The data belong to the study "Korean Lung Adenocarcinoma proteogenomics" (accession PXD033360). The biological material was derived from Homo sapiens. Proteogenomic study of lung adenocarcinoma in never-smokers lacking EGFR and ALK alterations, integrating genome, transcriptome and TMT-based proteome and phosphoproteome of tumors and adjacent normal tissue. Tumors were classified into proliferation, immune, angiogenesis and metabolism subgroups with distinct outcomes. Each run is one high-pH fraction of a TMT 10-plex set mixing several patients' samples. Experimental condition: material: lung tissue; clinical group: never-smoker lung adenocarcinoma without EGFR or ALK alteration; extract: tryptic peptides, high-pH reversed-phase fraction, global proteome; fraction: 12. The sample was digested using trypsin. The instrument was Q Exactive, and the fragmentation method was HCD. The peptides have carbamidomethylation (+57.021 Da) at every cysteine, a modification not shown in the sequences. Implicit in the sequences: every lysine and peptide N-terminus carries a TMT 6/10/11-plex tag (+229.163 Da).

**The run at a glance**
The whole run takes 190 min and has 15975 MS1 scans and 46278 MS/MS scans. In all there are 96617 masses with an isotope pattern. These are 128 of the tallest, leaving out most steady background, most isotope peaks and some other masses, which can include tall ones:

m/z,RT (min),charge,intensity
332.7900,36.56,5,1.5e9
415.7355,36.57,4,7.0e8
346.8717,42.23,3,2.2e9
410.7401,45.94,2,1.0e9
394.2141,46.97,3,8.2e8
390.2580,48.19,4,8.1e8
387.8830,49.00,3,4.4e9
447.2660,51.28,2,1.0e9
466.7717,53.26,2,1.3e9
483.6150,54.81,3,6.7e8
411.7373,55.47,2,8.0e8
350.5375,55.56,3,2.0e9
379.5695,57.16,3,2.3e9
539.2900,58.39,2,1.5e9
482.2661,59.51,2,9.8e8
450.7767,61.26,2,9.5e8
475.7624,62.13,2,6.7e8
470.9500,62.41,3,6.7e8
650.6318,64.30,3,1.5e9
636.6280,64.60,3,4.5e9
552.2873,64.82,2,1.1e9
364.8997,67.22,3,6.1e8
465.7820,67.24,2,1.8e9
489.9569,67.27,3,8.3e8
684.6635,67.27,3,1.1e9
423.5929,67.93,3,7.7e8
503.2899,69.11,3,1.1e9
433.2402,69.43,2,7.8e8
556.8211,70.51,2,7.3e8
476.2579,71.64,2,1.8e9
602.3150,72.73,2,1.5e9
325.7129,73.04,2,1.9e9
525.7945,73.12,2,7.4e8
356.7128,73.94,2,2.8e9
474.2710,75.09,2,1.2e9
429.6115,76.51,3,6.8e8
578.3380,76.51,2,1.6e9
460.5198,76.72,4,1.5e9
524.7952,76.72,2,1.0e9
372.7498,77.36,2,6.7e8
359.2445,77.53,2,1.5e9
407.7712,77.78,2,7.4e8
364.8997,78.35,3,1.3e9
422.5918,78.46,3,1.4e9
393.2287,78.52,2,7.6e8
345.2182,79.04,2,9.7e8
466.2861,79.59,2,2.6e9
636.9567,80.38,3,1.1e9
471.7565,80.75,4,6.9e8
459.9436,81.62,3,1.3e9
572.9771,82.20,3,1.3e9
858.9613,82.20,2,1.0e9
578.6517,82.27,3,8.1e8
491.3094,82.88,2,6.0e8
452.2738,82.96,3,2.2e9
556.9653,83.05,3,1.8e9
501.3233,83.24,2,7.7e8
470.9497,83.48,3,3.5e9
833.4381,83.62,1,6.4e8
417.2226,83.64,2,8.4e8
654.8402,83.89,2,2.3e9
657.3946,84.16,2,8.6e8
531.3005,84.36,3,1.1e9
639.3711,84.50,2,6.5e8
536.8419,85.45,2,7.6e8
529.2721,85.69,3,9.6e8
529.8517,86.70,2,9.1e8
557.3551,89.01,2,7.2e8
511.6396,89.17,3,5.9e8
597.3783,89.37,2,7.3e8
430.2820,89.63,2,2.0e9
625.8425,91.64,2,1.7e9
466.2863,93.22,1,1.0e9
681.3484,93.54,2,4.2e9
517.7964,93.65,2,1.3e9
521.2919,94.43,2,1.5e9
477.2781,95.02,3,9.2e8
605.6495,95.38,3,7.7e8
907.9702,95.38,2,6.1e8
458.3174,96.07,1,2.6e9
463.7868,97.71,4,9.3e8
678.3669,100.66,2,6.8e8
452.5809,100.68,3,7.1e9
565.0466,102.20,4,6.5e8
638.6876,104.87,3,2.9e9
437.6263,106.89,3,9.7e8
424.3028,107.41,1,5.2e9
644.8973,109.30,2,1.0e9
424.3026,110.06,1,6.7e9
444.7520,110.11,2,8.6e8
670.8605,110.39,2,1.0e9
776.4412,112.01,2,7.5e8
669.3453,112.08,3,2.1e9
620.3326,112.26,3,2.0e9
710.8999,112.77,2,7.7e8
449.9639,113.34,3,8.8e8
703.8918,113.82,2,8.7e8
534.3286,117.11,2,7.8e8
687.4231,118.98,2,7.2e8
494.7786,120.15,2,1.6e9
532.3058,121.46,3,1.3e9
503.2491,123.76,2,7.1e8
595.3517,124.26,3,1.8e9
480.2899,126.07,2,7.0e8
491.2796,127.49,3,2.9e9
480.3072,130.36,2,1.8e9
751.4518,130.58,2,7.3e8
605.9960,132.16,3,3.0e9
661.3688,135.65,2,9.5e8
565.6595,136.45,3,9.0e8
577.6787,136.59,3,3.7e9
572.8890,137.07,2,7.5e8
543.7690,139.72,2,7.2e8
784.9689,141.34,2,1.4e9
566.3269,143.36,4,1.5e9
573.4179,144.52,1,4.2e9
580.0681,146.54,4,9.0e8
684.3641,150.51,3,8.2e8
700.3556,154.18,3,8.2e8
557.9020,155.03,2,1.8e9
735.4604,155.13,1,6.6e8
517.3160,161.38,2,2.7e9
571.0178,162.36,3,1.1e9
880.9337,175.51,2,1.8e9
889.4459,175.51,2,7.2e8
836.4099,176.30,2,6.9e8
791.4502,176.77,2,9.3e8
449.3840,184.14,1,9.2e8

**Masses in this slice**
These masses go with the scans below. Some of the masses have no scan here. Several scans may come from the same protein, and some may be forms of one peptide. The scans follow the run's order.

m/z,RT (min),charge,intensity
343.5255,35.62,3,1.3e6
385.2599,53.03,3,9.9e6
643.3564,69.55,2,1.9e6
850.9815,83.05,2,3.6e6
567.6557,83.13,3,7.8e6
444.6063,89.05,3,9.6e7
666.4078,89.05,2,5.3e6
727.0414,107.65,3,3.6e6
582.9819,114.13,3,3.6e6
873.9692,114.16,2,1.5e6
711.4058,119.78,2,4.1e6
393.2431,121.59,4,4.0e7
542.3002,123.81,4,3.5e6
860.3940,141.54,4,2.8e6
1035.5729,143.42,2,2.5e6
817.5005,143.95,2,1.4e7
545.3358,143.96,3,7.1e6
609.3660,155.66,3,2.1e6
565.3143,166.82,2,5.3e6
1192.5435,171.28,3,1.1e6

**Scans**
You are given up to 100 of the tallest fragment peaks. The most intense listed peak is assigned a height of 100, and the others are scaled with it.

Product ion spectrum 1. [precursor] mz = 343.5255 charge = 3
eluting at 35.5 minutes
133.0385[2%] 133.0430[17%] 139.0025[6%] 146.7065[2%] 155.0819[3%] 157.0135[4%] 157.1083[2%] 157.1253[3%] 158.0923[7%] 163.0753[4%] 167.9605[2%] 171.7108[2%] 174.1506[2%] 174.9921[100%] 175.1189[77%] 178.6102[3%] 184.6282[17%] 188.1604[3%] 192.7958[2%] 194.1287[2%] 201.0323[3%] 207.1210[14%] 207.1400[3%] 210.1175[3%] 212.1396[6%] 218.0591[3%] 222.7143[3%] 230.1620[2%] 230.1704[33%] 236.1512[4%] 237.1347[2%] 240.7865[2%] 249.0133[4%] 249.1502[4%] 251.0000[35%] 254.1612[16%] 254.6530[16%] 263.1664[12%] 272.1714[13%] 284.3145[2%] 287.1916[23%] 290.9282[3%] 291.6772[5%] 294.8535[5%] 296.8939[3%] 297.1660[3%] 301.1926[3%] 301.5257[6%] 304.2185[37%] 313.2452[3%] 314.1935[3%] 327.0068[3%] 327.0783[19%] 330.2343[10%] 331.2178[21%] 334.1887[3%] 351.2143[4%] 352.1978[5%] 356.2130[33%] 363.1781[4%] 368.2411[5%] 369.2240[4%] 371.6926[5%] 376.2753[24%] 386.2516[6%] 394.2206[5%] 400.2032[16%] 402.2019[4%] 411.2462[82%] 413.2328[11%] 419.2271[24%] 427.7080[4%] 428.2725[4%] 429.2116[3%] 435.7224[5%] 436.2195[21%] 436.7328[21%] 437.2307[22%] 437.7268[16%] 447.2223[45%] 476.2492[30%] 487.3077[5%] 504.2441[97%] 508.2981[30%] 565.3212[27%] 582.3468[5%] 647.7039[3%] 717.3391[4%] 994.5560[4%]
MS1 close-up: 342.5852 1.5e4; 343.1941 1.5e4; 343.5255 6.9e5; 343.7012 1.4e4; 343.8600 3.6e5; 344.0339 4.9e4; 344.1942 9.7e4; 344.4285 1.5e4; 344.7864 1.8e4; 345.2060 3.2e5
Call: GCGPPRR
Reliability: near certain, 99%
Matched peaks: immonium C(cam) = 133.0430; internal GP = 155.0819; y1-18 = 157.1083; y1-17 = 158.0923; y1 = 175.1189; internal CG = 218.0591; cleaved tag = 230.1704; internal PR = 254.1612; y4-17(2+) = 254.6530; y4(2+) = 263.1664; b1 = 287.1916; y5(2+) = 291.6772; y2-17 = 314.1935; y2 = 331.2178; internal PPR = 351.2143; y6-17(2+) = 363.1781; y6(2+) = 371.6926; y3-17 = 411.2462; a2 = 419.2271; y3 = 428.2725; b2-18 = 429.2116; b2 = 447.2223; a3 = 476.2492; b3 = 504.2441; y4-17 = 508.2981; y5-17 = 565.3212; y5 = 582.3468

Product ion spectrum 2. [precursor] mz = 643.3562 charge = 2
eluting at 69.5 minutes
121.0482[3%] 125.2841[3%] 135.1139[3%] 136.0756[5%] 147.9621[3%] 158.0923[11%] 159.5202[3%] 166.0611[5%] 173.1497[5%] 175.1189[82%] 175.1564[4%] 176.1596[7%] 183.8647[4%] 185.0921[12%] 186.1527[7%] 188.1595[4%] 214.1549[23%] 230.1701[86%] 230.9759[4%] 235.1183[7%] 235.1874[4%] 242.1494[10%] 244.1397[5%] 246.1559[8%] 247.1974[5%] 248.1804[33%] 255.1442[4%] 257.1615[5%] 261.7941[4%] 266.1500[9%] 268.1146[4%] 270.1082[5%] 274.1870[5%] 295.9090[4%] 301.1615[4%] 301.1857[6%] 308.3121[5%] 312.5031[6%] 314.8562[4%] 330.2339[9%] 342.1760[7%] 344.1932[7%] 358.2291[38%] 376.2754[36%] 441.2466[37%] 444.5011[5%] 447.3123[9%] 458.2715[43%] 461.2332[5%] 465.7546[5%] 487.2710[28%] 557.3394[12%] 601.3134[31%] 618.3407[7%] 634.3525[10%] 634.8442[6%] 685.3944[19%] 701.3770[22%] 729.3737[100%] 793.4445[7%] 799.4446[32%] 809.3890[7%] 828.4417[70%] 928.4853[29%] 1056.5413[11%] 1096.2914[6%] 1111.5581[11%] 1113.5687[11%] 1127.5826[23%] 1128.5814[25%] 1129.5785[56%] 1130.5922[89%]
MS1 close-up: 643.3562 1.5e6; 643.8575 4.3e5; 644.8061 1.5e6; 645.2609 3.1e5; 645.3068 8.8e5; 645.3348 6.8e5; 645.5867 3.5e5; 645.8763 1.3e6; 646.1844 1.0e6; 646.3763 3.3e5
Call: QENQVPSVR
Reliability: near certain, 99%
Matched peaks: y1-17 = 158.0923; y1 = 175.1189; internal PS = 185.0921; cleaved tag = 230.1701; y2-17 = 257.1615; y2 = 274.1870; a1 = 330.2339; internal NQV = 342.1760; y3-17 = 344.1932; b1 = 358.2291; y4-17 = 441.2466; y4 = 458.2715; b2 = 487.2710; y5 = 557.3394; b3 = 601.3134; p-18(2+) = 634.3525; p-17(2+) = 634.8442; y6 = 685.3944; a4 = 701.3770; b4 = 729.3737; y7 = 799.4446; b5 = 828.4417; y8 = 928.4853

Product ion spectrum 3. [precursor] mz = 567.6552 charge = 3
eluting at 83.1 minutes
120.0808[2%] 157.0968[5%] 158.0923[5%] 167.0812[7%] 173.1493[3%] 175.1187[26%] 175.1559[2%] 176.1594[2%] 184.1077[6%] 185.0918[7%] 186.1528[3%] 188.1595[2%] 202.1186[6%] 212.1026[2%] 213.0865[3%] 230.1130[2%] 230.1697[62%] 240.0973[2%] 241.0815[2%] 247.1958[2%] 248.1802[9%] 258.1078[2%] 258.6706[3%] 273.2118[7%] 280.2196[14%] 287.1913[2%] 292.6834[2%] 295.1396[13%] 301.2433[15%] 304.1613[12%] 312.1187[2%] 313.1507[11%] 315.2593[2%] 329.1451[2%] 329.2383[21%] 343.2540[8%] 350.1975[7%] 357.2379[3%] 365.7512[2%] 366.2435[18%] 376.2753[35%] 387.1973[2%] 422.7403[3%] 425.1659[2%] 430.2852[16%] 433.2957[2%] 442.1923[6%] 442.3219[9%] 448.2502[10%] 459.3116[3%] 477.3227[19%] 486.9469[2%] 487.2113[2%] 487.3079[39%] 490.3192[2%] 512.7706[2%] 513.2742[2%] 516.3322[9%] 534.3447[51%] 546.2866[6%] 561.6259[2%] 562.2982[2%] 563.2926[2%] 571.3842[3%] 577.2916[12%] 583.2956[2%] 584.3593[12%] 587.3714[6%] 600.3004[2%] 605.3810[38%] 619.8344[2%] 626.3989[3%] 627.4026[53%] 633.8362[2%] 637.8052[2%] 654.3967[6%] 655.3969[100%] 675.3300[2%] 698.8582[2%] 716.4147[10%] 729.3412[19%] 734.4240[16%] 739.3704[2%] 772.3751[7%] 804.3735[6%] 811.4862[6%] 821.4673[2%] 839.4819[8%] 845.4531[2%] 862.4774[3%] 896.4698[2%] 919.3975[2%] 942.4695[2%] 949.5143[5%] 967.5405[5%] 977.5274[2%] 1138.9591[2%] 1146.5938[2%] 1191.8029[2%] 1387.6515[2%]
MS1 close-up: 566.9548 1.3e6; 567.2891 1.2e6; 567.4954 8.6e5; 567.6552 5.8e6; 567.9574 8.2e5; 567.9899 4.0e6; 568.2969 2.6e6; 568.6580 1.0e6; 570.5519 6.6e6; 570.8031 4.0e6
Call: VTGPAPSQEAGTK
Reliability: near certain, 99%
Matched peaks: internal PS-28 = 157.0968; internal PS-18 = 167.0812; internal PS = 185.0918; internal AGT-18 = 212.1026; internal AGT = 230.1130; cleaved tag = 230.1697; internal QE-18 = 240.0973; internal QE = 258.1078; y3-18(2+) = 258.6706; internal PSQ-18 = 295.1396; a1 = 301.2433; internal PSQ = 313.1507; internal QEA = 329.1451; b1 = 329.2383; y1 = 376.2753; y6-18(2+) = 422.7403; b2 = 430.2852; internal PSQE = 442.1923; a3 = 459.3116; y2 = 477.3227; b3 = 487.3079; y3-18 = 516.3322; y3 = 534.3447; b4 = 584.3593; y4-18 = 587.3714; y4 = 605.3810; a5 = 627.4026; b5 = 655.3969; y5-18 = 716.4147; y5 = 734.4240; a7 = 811.4862; b7-18 = 821.4673; b7 = 839.4819; y6-17 = 845.4531; y6 = 862.4774; y7 = 949.5143; b8 = 967.5405

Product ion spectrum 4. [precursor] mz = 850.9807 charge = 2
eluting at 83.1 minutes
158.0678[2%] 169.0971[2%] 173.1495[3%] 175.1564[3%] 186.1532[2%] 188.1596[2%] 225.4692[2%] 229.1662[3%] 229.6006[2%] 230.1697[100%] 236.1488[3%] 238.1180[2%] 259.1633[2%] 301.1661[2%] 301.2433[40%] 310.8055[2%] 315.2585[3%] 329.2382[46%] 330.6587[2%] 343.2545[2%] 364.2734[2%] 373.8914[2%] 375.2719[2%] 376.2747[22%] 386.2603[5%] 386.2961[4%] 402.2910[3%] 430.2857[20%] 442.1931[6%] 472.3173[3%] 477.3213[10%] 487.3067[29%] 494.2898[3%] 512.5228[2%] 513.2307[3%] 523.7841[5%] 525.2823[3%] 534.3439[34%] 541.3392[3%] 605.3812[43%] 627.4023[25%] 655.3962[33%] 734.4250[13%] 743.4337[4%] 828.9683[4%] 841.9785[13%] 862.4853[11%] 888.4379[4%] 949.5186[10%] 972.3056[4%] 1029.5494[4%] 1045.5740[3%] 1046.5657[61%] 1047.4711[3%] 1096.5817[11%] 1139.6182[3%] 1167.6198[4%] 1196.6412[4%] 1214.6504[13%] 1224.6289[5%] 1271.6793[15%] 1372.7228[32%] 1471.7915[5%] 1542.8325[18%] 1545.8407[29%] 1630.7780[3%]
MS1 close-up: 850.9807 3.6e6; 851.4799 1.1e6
The same neutral mass as scan 3, at another charge and at about the same time. Recurring here: that scan's b5, y1, y2, y3, y4, y5, y6 and y7.
Call: VTGPAPSQEAGTK
Reliability: near certain, 99%
Matched peaks: internal PA = 169.0971; cleaved tag = 230.1697; a1 = 301.2433; b1 = 329.2382; y1 = 376.2747; a2 = 402.2910; b2 = 430.2857; internal PSQE = 442.1931; y2 = 477.3213; b3 = 487.3067; internal PSQEA = 513.2307; y8(2+) = 523.7841; y3 = 534.3439; y4 = 605.3812; a5 = 627.4023; b5 = 655.3962; y5 = 734.4250; p-18(2+) = 841.9785; y6 = 862.4853; y7 = 949.5186; y8 = 1046.5657; b9 = 1096.5817; a10 = 1139.6182; b10 = 1167.6198; y10-18 = 1196.6412; y10 = 1214.6504; b11 = 1224.6289; y11 = 1271.6793; y12 = 1372.7228

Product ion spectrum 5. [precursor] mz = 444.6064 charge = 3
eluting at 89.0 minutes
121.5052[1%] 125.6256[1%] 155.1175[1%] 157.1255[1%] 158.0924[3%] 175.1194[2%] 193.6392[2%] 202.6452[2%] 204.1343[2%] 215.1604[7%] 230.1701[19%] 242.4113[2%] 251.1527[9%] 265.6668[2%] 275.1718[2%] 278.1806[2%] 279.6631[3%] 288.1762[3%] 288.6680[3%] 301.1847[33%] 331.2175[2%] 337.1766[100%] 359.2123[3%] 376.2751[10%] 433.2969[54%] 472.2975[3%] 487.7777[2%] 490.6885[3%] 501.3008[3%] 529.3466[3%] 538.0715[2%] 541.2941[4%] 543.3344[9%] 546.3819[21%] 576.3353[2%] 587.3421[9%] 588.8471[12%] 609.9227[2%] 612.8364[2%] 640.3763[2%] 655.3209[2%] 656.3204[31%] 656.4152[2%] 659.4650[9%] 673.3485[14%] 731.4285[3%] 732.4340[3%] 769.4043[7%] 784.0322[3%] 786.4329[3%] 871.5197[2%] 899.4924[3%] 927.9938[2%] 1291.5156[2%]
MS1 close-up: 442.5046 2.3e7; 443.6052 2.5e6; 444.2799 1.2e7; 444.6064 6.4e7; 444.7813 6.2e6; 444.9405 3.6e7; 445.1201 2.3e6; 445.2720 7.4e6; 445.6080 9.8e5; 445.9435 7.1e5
Call: RDGDILGK
Reliability: near certain, 99%
Matched peaks: b1(2+) = 193.6392; cleaved tag = 230.1701; b2(2+) = 251.1527; b3(2+) = 279.6631; b4(2+) = 337.1766; y1 = 376.2751; y2 = 433.2969; b2 = 501.3008; b3-17 = 541.2941; y3 = 546.3819; b4-17 = 656.3204; y4 = 659.4650; b4 = 673.3485; b5-17 = 769.4043; b5 = 786.4329

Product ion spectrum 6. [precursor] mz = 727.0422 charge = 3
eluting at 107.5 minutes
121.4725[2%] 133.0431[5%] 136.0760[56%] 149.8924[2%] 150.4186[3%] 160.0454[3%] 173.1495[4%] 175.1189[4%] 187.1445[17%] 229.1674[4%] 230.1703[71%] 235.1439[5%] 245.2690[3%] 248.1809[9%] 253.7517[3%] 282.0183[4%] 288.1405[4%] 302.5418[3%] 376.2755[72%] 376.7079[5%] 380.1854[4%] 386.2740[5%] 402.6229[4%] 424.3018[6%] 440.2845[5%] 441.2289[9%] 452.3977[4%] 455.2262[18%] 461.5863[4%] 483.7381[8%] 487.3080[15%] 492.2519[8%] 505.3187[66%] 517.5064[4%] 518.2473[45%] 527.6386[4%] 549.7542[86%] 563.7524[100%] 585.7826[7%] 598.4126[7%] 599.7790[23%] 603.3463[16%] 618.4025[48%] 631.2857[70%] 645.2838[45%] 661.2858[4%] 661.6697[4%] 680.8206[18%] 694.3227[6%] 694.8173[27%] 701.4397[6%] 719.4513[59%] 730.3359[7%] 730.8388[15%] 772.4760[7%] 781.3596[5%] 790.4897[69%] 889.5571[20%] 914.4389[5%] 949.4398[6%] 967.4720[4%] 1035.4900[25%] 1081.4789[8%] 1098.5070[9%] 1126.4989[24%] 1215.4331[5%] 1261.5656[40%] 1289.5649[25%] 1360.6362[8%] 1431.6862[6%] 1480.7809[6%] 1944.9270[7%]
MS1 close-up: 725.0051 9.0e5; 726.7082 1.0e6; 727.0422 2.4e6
Call: RAYCEGCYVATLEK isolated at M+1
Reliability: near certain, 99%
Matched peaks: immonium C(cam) = 133.0431; immonium Y = 136.0760; cleaved tag = 230.1703; y1 = 376.2755; b1 = 386.2740; b2-17 = 440.2845; b5(2+) = 455.2262; b6(2+) = 483.7381; y2-18 = 487.3080; y2 = 505.3187; b7(2+) = 563.7524; b3-17 = 603.3463; y3 = 618.4025; b8(2+) = 645.2838; b9(2+) = 694.8173; y4-18 = 701.4397; y4 = 719.4513; b10(2+) = 730.3359; b10(2+) isotope = 730.8388; y5-18 = 772.4760; y5 = 790.4897; y6 = 889.5571; b6-17 = 949.4398; a7 = 1098.5070; b7 = 1126.4989; a8 = 1261.5656; b8 = 1289.5649

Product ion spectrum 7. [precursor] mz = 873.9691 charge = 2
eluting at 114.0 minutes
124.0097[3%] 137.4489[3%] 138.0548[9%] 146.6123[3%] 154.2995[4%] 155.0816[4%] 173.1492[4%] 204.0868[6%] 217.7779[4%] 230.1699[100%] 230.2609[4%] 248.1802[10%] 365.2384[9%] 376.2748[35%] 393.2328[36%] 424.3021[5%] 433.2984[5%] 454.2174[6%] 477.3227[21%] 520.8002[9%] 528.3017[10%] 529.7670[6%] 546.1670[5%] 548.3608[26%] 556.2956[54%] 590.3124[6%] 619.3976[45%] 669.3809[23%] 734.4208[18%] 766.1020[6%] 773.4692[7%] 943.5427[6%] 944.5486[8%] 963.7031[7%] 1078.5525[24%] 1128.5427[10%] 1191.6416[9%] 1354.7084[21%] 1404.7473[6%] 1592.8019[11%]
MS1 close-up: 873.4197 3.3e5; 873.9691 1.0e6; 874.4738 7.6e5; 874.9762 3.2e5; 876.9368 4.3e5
Call: YYIGATDDAATK
Reliability: near certain, 99%
Matched peaks: cleaved tag = 230.1699; a1 = 365.2384; y1 = 376.2748; b1 = 393.2328; y2 = 477.3227; a2 = 528.3017; y3 = 548.3608; b2 = 556.2956; y4 = 619.3976; b3 = 669.3809; y5 = 734.4208; y9 = 1078.5525; b8 = 1128.5427; y10 = 1191.6416; y11 = 1354.7084

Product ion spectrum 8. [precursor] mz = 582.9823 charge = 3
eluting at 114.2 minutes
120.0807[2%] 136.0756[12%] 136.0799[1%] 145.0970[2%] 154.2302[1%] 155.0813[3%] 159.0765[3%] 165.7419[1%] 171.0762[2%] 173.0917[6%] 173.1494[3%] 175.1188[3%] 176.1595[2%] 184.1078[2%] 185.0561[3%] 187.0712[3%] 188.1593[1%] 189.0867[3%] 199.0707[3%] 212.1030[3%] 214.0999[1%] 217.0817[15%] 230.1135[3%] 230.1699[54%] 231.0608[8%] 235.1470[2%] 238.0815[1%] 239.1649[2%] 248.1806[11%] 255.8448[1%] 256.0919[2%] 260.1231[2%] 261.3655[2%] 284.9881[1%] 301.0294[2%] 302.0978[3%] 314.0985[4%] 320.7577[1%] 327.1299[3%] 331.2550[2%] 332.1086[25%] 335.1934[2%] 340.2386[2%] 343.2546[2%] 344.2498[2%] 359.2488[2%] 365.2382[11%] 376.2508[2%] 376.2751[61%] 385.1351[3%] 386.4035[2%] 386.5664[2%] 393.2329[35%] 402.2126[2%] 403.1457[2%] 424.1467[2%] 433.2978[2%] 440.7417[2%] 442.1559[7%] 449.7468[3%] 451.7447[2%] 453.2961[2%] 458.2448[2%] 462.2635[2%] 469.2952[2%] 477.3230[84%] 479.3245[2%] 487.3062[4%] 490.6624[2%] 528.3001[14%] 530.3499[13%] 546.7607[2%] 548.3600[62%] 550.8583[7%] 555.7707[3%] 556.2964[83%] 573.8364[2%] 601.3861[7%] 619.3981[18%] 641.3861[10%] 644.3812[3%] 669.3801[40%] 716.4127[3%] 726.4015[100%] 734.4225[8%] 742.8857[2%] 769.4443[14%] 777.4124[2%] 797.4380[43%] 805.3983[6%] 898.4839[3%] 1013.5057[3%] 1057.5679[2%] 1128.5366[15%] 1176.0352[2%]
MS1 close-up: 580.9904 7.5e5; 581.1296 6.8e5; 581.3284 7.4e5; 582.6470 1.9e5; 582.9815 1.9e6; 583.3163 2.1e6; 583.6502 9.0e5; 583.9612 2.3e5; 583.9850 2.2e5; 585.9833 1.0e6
The same neutral mass as scan 7, in a different charge state and at about the same time. Recurring here: scan 7's b2, b3, b8, y1, y2, y3, y4 and y5.
Call: YYIGATDDAATK
Reliability: near certain, 99%
Matched peaks: immonium Y = 136.0756; internal AT-28 = 145.0970; internal AT-18 = 155.0813; internal DA-28 = 159.0765; internal AT = 173.0917; internal DA = 187.0712; internal TD-28 = 189.0867; internal TD-18 = 199.0707; internal GAT-18 = 212.1030; internal TD = 217.0817; internal GAT = 230.1135; cleaved tag = 230.1699; internal DD = 231.0608; y2(2+) = 239.1649; internal DDA = 302.0978; internal TDD-18 = 314.0985; internal TDD = 332.1086; y1-17 = 359.2488; a1 = 365.2382; y1 = 376.2751; b1 = 393.2329; internal ATDD = 403.1457; y2 = 477.3230; a2 = 528.3001; y3-18 = 530.3499; y3 = 548.3600; b2 = 556.2964; y4-18 = 601.3861; y4 = 619.3981; a3 = 641.3861; b3 = 669.3801; y5-18 = 716.4127; b4 = 726.4015; y5 = 734.4225; a5 = 769.4443; b5 = 797.4380; b6 = 898.4839; b7 = 1013.5057; b8 = 1128.5366

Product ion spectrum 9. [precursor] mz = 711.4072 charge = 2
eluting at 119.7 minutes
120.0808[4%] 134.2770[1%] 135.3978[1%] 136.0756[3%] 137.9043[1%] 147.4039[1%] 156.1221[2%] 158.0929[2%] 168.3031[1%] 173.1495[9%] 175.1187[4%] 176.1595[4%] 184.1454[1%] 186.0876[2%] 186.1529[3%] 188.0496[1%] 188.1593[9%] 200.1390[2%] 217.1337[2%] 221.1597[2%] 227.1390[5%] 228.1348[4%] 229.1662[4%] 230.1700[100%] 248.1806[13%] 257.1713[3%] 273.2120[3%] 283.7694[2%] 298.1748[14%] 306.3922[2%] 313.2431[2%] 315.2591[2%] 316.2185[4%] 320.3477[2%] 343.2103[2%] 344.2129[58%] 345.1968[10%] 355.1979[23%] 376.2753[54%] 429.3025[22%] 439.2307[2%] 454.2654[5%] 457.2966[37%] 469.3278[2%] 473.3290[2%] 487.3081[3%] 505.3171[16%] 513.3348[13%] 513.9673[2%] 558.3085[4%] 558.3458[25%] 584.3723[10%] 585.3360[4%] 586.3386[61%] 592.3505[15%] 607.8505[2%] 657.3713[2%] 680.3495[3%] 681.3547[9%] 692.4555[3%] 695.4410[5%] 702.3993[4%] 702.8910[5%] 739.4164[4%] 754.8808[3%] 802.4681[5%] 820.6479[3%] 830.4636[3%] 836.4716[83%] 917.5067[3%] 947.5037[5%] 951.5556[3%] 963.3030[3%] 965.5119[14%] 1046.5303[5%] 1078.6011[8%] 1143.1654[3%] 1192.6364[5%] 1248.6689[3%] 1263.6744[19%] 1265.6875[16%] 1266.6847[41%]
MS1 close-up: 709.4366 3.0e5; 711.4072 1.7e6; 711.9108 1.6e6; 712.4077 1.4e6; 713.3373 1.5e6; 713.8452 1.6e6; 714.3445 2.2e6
Call: NLEPFSEK
Reliability: near certain, 99%
Matched peaks: immonium F = 120.0808; cleaved tag = 230.1700; a1 = 316.2185; b1 = 344.2129; y1 = 376.2753; a2 = 429.3025; b2 = 457.2966; y2-18 = 487.3081; y2 = 505.3171; a3 = 558.3458; b3 = 586.3386; y3 = 592.3505; p-18(2+) = 702.3993; p-17(2+) = 702.8910; y4 = 739.4164; a5 = 802.4681; b5 = 830.4636; y5 = 836.4716; y6-18 = 947.5037; y6 = 965.5119; b7 = 1046.5303; y7 = 1078.6011

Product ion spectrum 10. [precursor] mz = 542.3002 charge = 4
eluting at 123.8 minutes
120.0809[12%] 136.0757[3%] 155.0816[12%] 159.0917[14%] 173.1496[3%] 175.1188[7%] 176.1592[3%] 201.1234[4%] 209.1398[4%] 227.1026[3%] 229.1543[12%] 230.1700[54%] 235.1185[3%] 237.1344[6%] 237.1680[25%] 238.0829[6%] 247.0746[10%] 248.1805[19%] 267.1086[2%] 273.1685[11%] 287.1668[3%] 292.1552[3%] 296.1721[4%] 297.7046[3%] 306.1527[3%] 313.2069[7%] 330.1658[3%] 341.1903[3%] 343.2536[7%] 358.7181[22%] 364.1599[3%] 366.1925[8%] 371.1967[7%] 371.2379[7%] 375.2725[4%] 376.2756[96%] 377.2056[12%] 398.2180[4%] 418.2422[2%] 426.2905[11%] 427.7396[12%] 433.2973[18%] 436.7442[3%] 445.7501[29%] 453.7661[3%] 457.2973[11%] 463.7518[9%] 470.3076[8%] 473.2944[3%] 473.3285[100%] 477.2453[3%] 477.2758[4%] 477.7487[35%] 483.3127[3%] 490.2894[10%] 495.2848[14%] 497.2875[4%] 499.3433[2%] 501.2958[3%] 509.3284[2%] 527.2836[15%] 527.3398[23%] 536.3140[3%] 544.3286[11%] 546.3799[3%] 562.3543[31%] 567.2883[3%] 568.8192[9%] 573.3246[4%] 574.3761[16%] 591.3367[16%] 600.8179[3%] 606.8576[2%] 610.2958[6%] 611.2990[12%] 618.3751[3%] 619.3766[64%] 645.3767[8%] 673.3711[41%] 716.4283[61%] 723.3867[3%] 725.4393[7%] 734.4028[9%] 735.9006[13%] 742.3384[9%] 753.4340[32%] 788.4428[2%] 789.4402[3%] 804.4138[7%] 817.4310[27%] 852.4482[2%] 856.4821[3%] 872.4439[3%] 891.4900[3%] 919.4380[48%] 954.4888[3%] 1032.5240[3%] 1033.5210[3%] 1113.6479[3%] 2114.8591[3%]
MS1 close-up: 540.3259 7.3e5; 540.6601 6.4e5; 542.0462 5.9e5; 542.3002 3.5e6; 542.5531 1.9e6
Call: M(+15.99)LTPEHVFIHPGWK
Reliability: very likely, 90%
Matched peaks: immonium F = 120.0809; immonium W = 159.0917; cleaved tag = 230.1700; y2-17(2+) = 273.1685; y4(2+) = 358.7181; internal PEH = 364.1599; y1 = 376.2756; b1 = 377.2056; internal FIH = 398.2180; b2-64 = 426.2905; b6(2+) = 477.7487; b2 = 490.2894; internal HVFI = 497.2875; b7(2+) = 527.2836; b3-64 = 527.3398; y2 = 562.3543; b3-18 = 573.3246; b3 = 591.3367; b8(2+) = 600.8179; y8(2+) = 606.8576; internal PEHVF = 610.2958; y3 = 619.3766; y4 = 716.4283; internal PEHVFI = 723.3867; b5-64 = 753.4340; a5 = 789.4402; b5 = 817.4310; b6 = 954.4888; y7 = 1113.6479

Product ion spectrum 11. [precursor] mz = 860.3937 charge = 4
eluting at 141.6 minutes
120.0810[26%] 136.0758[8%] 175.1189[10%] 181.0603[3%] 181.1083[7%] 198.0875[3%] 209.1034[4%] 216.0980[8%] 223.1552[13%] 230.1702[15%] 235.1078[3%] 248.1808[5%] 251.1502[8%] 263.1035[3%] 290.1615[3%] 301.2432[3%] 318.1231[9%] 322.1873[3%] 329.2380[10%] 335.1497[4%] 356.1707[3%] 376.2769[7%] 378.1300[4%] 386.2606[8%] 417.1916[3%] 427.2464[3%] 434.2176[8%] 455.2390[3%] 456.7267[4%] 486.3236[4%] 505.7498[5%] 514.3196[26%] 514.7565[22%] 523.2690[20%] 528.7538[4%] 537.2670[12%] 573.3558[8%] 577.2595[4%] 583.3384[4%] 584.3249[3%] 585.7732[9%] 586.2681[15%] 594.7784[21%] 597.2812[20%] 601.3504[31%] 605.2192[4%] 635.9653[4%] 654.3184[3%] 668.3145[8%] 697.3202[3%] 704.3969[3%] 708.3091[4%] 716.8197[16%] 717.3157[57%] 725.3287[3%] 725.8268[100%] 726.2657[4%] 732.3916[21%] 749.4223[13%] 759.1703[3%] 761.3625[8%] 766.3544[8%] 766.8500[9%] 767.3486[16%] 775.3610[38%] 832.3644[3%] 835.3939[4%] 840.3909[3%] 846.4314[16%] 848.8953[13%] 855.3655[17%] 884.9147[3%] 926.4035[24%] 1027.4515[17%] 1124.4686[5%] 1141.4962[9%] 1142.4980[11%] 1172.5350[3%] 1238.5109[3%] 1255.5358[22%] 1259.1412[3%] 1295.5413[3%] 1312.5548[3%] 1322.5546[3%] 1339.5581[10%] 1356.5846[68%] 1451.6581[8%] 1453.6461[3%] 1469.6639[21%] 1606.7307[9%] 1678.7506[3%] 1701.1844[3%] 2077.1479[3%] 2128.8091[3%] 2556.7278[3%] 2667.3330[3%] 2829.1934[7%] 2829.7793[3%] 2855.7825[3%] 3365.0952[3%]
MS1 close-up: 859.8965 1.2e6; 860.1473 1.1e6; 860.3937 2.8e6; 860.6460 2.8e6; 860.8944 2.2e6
Call: VGQSMNM(+15.99)GSDFDVFAHITNNTAEEYVCR isolated at M+1
Reliability: near certain, 99%
Matched peaks: immonium F = 120.0810; immonium Y = 136.0758; y1 = 175.1189; internal AH-28 = 181.1083; internal QS-18 = 198.0875; internal AH = 209.1034; internal QS = 216.0980; internal HI-28 = 223.1552; cleaved tag = 230.1702; internal DF-28 = 235.1078; internal HI = 251.1502; internal DF = 263.1035; a1 = 301.2432; y2-17 = 318.1231; internal AHI = 322.1873; b1 = 329.2380; y2 = 335.1497; internal FAH = 356.1707; internal DFD = 378.1300; b2 = 386.2606; y3-17 = 417.1916; y3 = 434.2176; internal VFAH = 455.2390; a3 = 486.3236; b3 = 514.3196; a4 = 573.3558; b4-18 = 583.3384; b4-17 = 584.3249; y4 = 597.2812; b4 = 601.3504; a5 = 704.3969; y5-18 = 708.3091; b5 = 732.3916; b6 = 846.4314; y6 = 855.3655; y7 = 926.4035; y8 = 1027.4515; y9-17 = 1124.4686; y9 = 1141.4962; y19-17(2+) = 1142.4980; y10-17 = 1238.5109; y10 = 1255.5358; y11-17 = 1339.5581; y11 = 1356.5846; y12-18 = 1451.6581; y12 = 1469.6639; y13 = 1606.7307

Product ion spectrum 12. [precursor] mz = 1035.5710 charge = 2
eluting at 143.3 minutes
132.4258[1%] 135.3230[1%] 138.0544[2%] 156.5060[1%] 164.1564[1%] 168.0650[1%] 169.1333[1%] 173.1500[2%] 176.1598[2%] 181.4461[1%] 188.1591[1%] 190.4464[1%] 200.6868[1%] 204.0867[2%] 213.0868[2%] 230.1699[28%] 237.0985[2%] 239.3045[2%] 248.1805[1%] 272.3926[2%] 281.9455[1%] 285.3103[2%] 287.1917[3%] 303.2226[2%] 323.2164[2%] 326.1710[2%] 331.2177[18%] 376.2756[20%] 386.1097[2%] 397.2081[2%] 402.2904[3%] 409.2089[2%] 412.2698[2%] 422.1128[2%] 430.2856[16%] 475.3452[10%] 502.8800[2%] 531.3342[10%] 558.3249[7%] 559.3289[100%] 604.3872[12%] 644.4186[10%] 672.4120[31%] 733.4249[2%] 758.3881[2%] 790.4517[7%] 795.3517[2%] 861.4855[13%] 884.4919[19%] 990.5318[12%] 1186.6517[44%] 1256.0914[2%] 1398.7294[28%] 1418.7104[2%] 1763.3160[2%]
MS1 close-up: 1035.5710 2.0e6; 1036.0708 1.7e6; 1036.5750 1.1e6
Call: TVEIPDPVEAGEEVK
Reliability: near certain, 99%
Matched peaks: internal PD = 213.0868; cleaved tag = 230.1699; a1 = 303.2226; internal IPD = 326.1710; b1 = 331.2177; y1 = 376.2756; internal PVEA = 397.2081; a2 = 402.2904; internal PDPV = 409.2089; b2 = 430.2856; y2 = 475.3452; a3 = 531.3342; b3 = 559.3289; y3 = 604.3872; a4 = 644.4186; b4 = 672.4120; y4 = 733.4249; y5 = 790.4517; y6 = 861.4855; b6 = 884.4919; y7 = 990.5318; y9 = 1186.6517; y11 = 1398.7294

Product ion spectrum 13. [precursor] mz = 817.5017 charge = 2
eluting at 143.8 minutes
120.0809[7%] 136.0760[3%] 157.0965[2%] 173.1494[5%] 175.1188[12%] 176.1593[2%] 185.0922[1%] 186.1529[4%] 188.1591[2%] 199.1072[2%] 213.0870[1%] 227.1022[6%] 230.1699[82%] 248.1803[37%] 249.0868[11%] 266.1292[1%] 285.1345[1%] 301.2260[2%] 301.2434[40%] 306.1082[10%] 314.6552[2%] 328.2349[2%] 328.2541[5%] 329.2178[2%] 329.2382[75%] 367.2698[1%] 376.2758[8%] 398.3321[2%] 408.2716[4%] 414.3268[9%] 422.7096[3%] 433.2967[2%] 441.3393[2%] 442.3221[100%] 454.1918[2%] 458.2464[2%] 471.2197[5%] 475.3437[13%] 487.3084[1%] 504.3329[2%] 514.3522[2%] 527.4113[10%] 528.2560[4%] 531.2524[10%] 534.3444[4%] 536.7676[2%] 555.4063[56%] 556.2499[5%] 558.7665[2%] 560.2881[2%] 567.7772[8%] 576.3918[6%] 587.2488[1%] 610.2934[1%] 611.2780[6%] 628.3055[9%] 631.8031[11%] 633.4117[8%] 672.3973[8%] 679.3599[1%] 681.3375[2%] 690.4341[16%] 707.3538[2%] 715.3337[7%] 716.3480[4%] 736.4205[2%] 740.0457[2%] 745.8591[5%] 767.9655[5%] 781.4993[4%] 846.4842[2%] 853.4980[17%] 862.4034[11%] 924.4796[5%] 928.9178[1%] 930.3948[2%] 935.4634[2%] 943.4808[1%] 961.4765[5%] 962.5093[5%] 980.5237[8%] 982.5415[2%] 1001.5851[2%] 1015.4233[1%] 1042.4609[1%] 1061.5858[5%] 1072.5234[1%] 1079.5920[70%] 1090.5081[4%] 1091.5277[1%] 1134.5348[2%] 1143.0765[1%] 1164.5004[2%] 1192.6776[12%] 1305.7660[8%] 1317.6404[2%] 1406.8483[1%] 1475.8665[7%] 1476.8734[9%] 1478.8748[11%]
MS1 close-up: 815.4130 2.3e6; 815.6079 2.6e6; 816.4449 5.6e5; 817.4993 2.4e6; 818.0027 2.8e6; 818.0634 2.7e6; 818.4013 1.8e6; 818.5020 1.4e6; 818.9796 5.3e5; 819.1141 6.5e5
Call: VLLPEYGGTKV
Reliability: near certain, 99%
Matched peaks: immonium Y = 136.0760; internal PE-28 = 199.1072; internal PE = 227.1022; cleaved tag = 230.1699; a1 = 301.2434; b1 = 329.2382; a2 = 414.3268; b2 = 442.3221; y2 = 475.3437; a3 = 527.4113; b3 = 555.4063; y3 = 576.3918; y4 = 633.4117; y5 = 690.4341; b5 = 781.4993; y6 = 853.4980; y7 = 982.5415; b7 = 1001.5851; y8-18 = 1061.5858; y8 = 1079.5920; y9 = 1192.6776; y10 = 1305.7660

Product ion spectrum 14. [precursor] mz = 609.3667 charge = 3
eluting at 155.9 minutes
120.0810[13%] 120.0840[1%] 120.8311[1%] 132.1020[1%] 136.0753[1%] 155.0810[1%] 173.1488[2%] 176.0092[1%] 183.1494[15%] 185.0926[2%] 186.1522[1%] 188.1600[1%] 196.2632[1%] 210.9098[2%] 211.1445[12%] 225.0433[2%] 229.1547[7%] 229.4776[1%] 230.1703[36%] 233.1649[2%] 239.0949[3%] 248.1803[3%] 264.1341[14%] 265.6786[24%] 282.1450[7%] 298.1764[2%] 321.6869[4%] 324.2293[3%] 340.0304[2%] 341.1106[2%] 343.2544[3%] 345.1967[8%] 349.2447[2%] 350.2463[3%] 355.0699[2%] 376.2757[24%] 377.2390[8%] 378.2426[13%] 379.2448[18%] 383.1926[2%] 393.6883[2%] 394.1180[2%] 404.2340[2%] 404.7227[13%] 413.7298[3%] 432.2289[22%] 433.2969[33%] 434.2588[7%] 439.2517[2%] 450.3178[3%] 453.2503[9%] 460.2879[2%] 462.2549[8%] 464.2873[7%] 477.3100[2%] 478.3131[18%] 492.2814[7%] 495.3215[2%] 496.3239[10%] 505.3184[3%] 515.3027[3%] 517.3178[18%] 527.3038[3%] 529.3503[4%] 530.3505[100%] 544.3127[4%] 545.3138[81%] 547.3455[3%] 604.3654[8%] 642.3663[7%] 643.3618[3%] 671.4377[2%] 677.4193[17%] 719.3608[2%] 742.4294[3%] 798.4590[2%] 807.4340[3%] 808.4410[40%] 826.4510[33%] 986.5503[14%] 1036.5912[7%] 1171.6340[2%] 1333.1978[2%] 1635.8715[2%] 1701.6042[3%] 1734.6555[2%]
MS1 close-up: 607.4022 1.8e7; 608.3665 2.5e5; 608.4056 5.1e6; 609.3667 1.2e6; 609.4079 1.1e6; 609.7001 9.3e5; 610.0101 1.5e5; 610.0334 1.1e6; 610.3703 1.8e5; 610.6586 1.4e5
Call: DSLPPSPLLFPGK
Reliability: near certain, 99%
Matched peaks: immonium F = 120.0810; internal PG = 155.0810; internal LP-28 = 183.1494; internal PS = 185.0926; internal LP = 211.1445; cleaved tag = 230.1703; internal PPS-18 = 264.1341; y3(2+) = 265.6786; internal PPS = 282.1450; internal SLP = 298.1764; internal PLL = 324.2293; b1 = 345.1967; y1 = 376.2757; a2 = 404.2340; b2 = 432.2289; y2 = 433.2969; internal PPSPL = 492.2814; a3 = 517.3178; b3-18 = 527.3038; y3 = 530.3505; b3 = 545.3138; b4 = 642.3663; y4 = 677.4193; a6 = 798.4590; b6-18 = 808.4410; b6 = 826.4510; b8 = 1036.5912

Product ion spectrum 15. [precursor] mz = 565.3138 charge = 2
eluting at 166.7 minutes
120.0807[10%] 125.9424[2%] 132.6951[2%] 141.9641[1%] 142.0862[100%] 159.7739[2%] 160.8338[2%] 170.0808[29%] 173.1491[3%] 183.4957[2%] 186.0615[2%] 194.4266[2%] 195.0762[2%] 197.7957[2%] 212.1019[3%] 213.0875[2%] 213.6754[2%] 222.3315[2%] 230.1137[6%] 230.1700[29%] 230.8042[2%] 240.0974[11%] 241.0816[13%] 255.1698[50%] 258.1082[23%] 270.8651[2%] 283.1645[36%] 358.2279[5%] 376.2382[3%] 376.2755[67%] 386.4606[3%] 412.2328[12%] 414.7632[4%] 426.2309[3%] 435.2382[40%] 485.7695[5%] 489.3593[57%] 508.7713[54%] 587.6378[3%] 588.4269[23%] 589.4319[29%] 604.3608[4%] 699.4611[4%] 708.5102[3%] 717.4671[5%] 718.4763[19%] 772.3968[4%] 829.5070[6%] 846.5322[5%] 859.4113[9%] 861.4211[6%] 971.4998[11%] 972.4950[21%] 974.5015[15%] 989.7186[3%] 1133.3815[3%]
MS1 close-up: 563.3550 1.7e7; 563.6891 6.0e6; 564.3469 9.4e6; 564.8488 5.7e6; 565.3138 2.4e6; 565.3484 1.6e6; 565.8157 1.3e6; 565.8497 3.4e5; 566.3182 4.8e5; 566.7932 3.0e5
Call: unidentified

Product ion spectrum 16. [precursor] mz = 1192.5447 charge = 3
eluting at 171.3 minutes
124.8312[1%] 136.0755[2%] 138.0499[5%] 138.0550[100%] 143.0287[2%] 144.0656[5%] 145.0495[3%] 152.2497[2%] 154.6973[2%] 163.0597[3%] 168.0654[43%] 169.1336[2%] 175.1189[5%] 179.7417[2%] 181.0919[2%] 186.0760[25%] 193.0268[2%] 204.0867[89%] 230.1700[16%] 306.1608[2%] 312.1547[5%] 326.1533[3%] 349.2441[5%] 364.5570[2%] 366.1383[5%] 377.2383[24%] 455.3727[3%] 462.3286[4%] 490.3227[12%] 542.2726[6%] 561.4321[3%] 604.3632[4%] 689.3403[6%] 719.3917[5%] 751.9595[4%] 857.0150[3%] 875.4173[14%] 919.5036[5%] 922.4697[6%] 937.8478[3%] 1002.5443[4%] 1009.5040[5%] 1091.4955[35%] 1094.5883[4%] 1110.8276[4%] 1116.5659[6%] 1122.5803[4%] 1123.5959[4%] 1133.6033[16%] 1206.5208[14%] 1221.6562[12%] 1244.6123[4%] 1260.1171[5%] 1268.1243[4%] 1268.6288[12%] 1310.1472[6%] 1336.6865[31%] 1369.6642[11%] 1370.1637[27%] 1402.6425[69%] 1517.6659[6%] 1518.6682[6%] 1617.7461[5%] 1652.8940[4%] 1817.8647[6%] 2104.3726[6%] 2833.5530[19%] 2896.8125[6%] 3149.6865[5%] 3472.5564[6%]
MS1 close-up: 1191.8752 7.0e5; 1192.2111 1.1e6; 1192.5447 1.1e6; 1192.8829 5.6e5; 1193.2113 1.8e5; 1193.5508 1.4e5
Call: FLNDSIVDPVDSEWFGFYR with an N-glycan of about 1038 Da, composition not settled, taking the precursor as the M+2 isotope peak
Reliability: very likely, 90%
Matched peaks: immonium Y = 136.0755; ox HexNAc fragment = 138.0550; ox HexNAc fragment = 144.0656; ox HexNAc-2H2O = 168.0654; y1 = 175.1189; ox HexNAc-H2O = 186.0760; ox HexNAc = 204.0867; cleaved tag = 230.1700; internal VDP = 312.1547; a1 = 349.2441; ox HexHexNAc = 366.1383; b1 = 377.2383; a2 = 462.3286; b2 = 490.3227; y4 = 542.2726; b3 = 604.3632; y5 = 689.3403; b4 = 719.3917; y6 = 875.4173; b6 = 919.5036; y8 = 1091.4955; b8 = 1133.6033; y9 = 1206.5208; Y0(2+) = 1268.1243; Y1(2+) = 1369.6642; Y1(2+) isotope = 1370.1637; y11 = 1402.6425; y12 = 1517.6659; y12 isotope = 1518.6682

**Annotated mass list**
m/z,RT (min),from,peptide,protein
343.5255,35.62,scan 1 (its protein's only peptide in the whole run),GCGPPRR,TRIP6 (rests on one peptide)
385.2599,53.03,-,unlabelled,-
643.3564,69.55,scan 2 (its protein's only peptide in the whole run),QENQVPSVR,PHKA1 (rests on one peptide)
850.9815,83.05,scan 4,VTGPAPSQEAGTK,TGM2
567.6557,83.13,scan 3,VTGPAPSQEAGTK,TGM2
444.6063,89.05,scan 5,RDGDILGK,HSPE1
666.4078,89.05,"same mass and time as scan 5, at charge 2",RDGDILGK,HSPE1
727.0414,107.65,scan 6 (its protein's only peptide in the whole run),RAYCEGCYVATLEK isolated at M+1,TRIP6 (rests on one peptide)
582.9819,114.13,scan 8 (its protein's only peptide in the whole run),YYIGATDDAATK,MANF (rests on one peptide)
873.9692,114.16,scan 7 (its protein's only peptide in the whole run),YYIGATDDAATK,MANF (rests on one peptide)
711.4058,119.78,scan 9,NLEPFSEK,TGM2
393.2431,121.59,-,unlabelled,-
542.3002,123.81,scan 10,M(+15.99)LTPEHVFIHPGWK,C1S
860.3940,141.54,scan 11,VGQSMNM(+15.99)GSDFDVFAHITNNTAEEYVCR isolated at M+1,TGM2
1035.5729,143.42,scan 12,TVEIPDPVEAGEEVK,TGM2
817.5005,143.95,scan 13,VLLPEYGGTKV,HSPE1
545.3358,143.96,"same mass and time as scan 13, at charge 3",VLLPEYGGTKV,HSPE1
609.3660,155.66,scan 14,DSLPPSPLLFPGK,NHLRC2
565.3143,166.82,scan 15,unlabelled,-
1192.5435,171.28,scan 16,"FLNDSIVDPVDSEWFGFYR plus an N-glycan near 1038 Da; its composition is open, taking the precursor as the M+2 isotope peak",PPT1

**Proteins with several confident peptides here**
- Scans 1 and 6: 2 peptides of Thyroid receptor-interacting protein 6 (TRIP6, Q15654). These scans cover residues 180-186 and 325-338 of its 476 residues.
- Scans 3, 4, 9, 11 and 12: 4 peptides of Protein-glutamine gamma-glutamyltransferase 2 (TGM2, P21980). These scans cover residues 62-74, 479-506, 533-540 and 635-649 of its 687 residues.
- Scans 5 and 13: 2 peptides of 10 kDa heat shock protein, mitochondrial (HSPE1, P61604). These scans cover residues 71-81 and 92-99 of its 102 residues.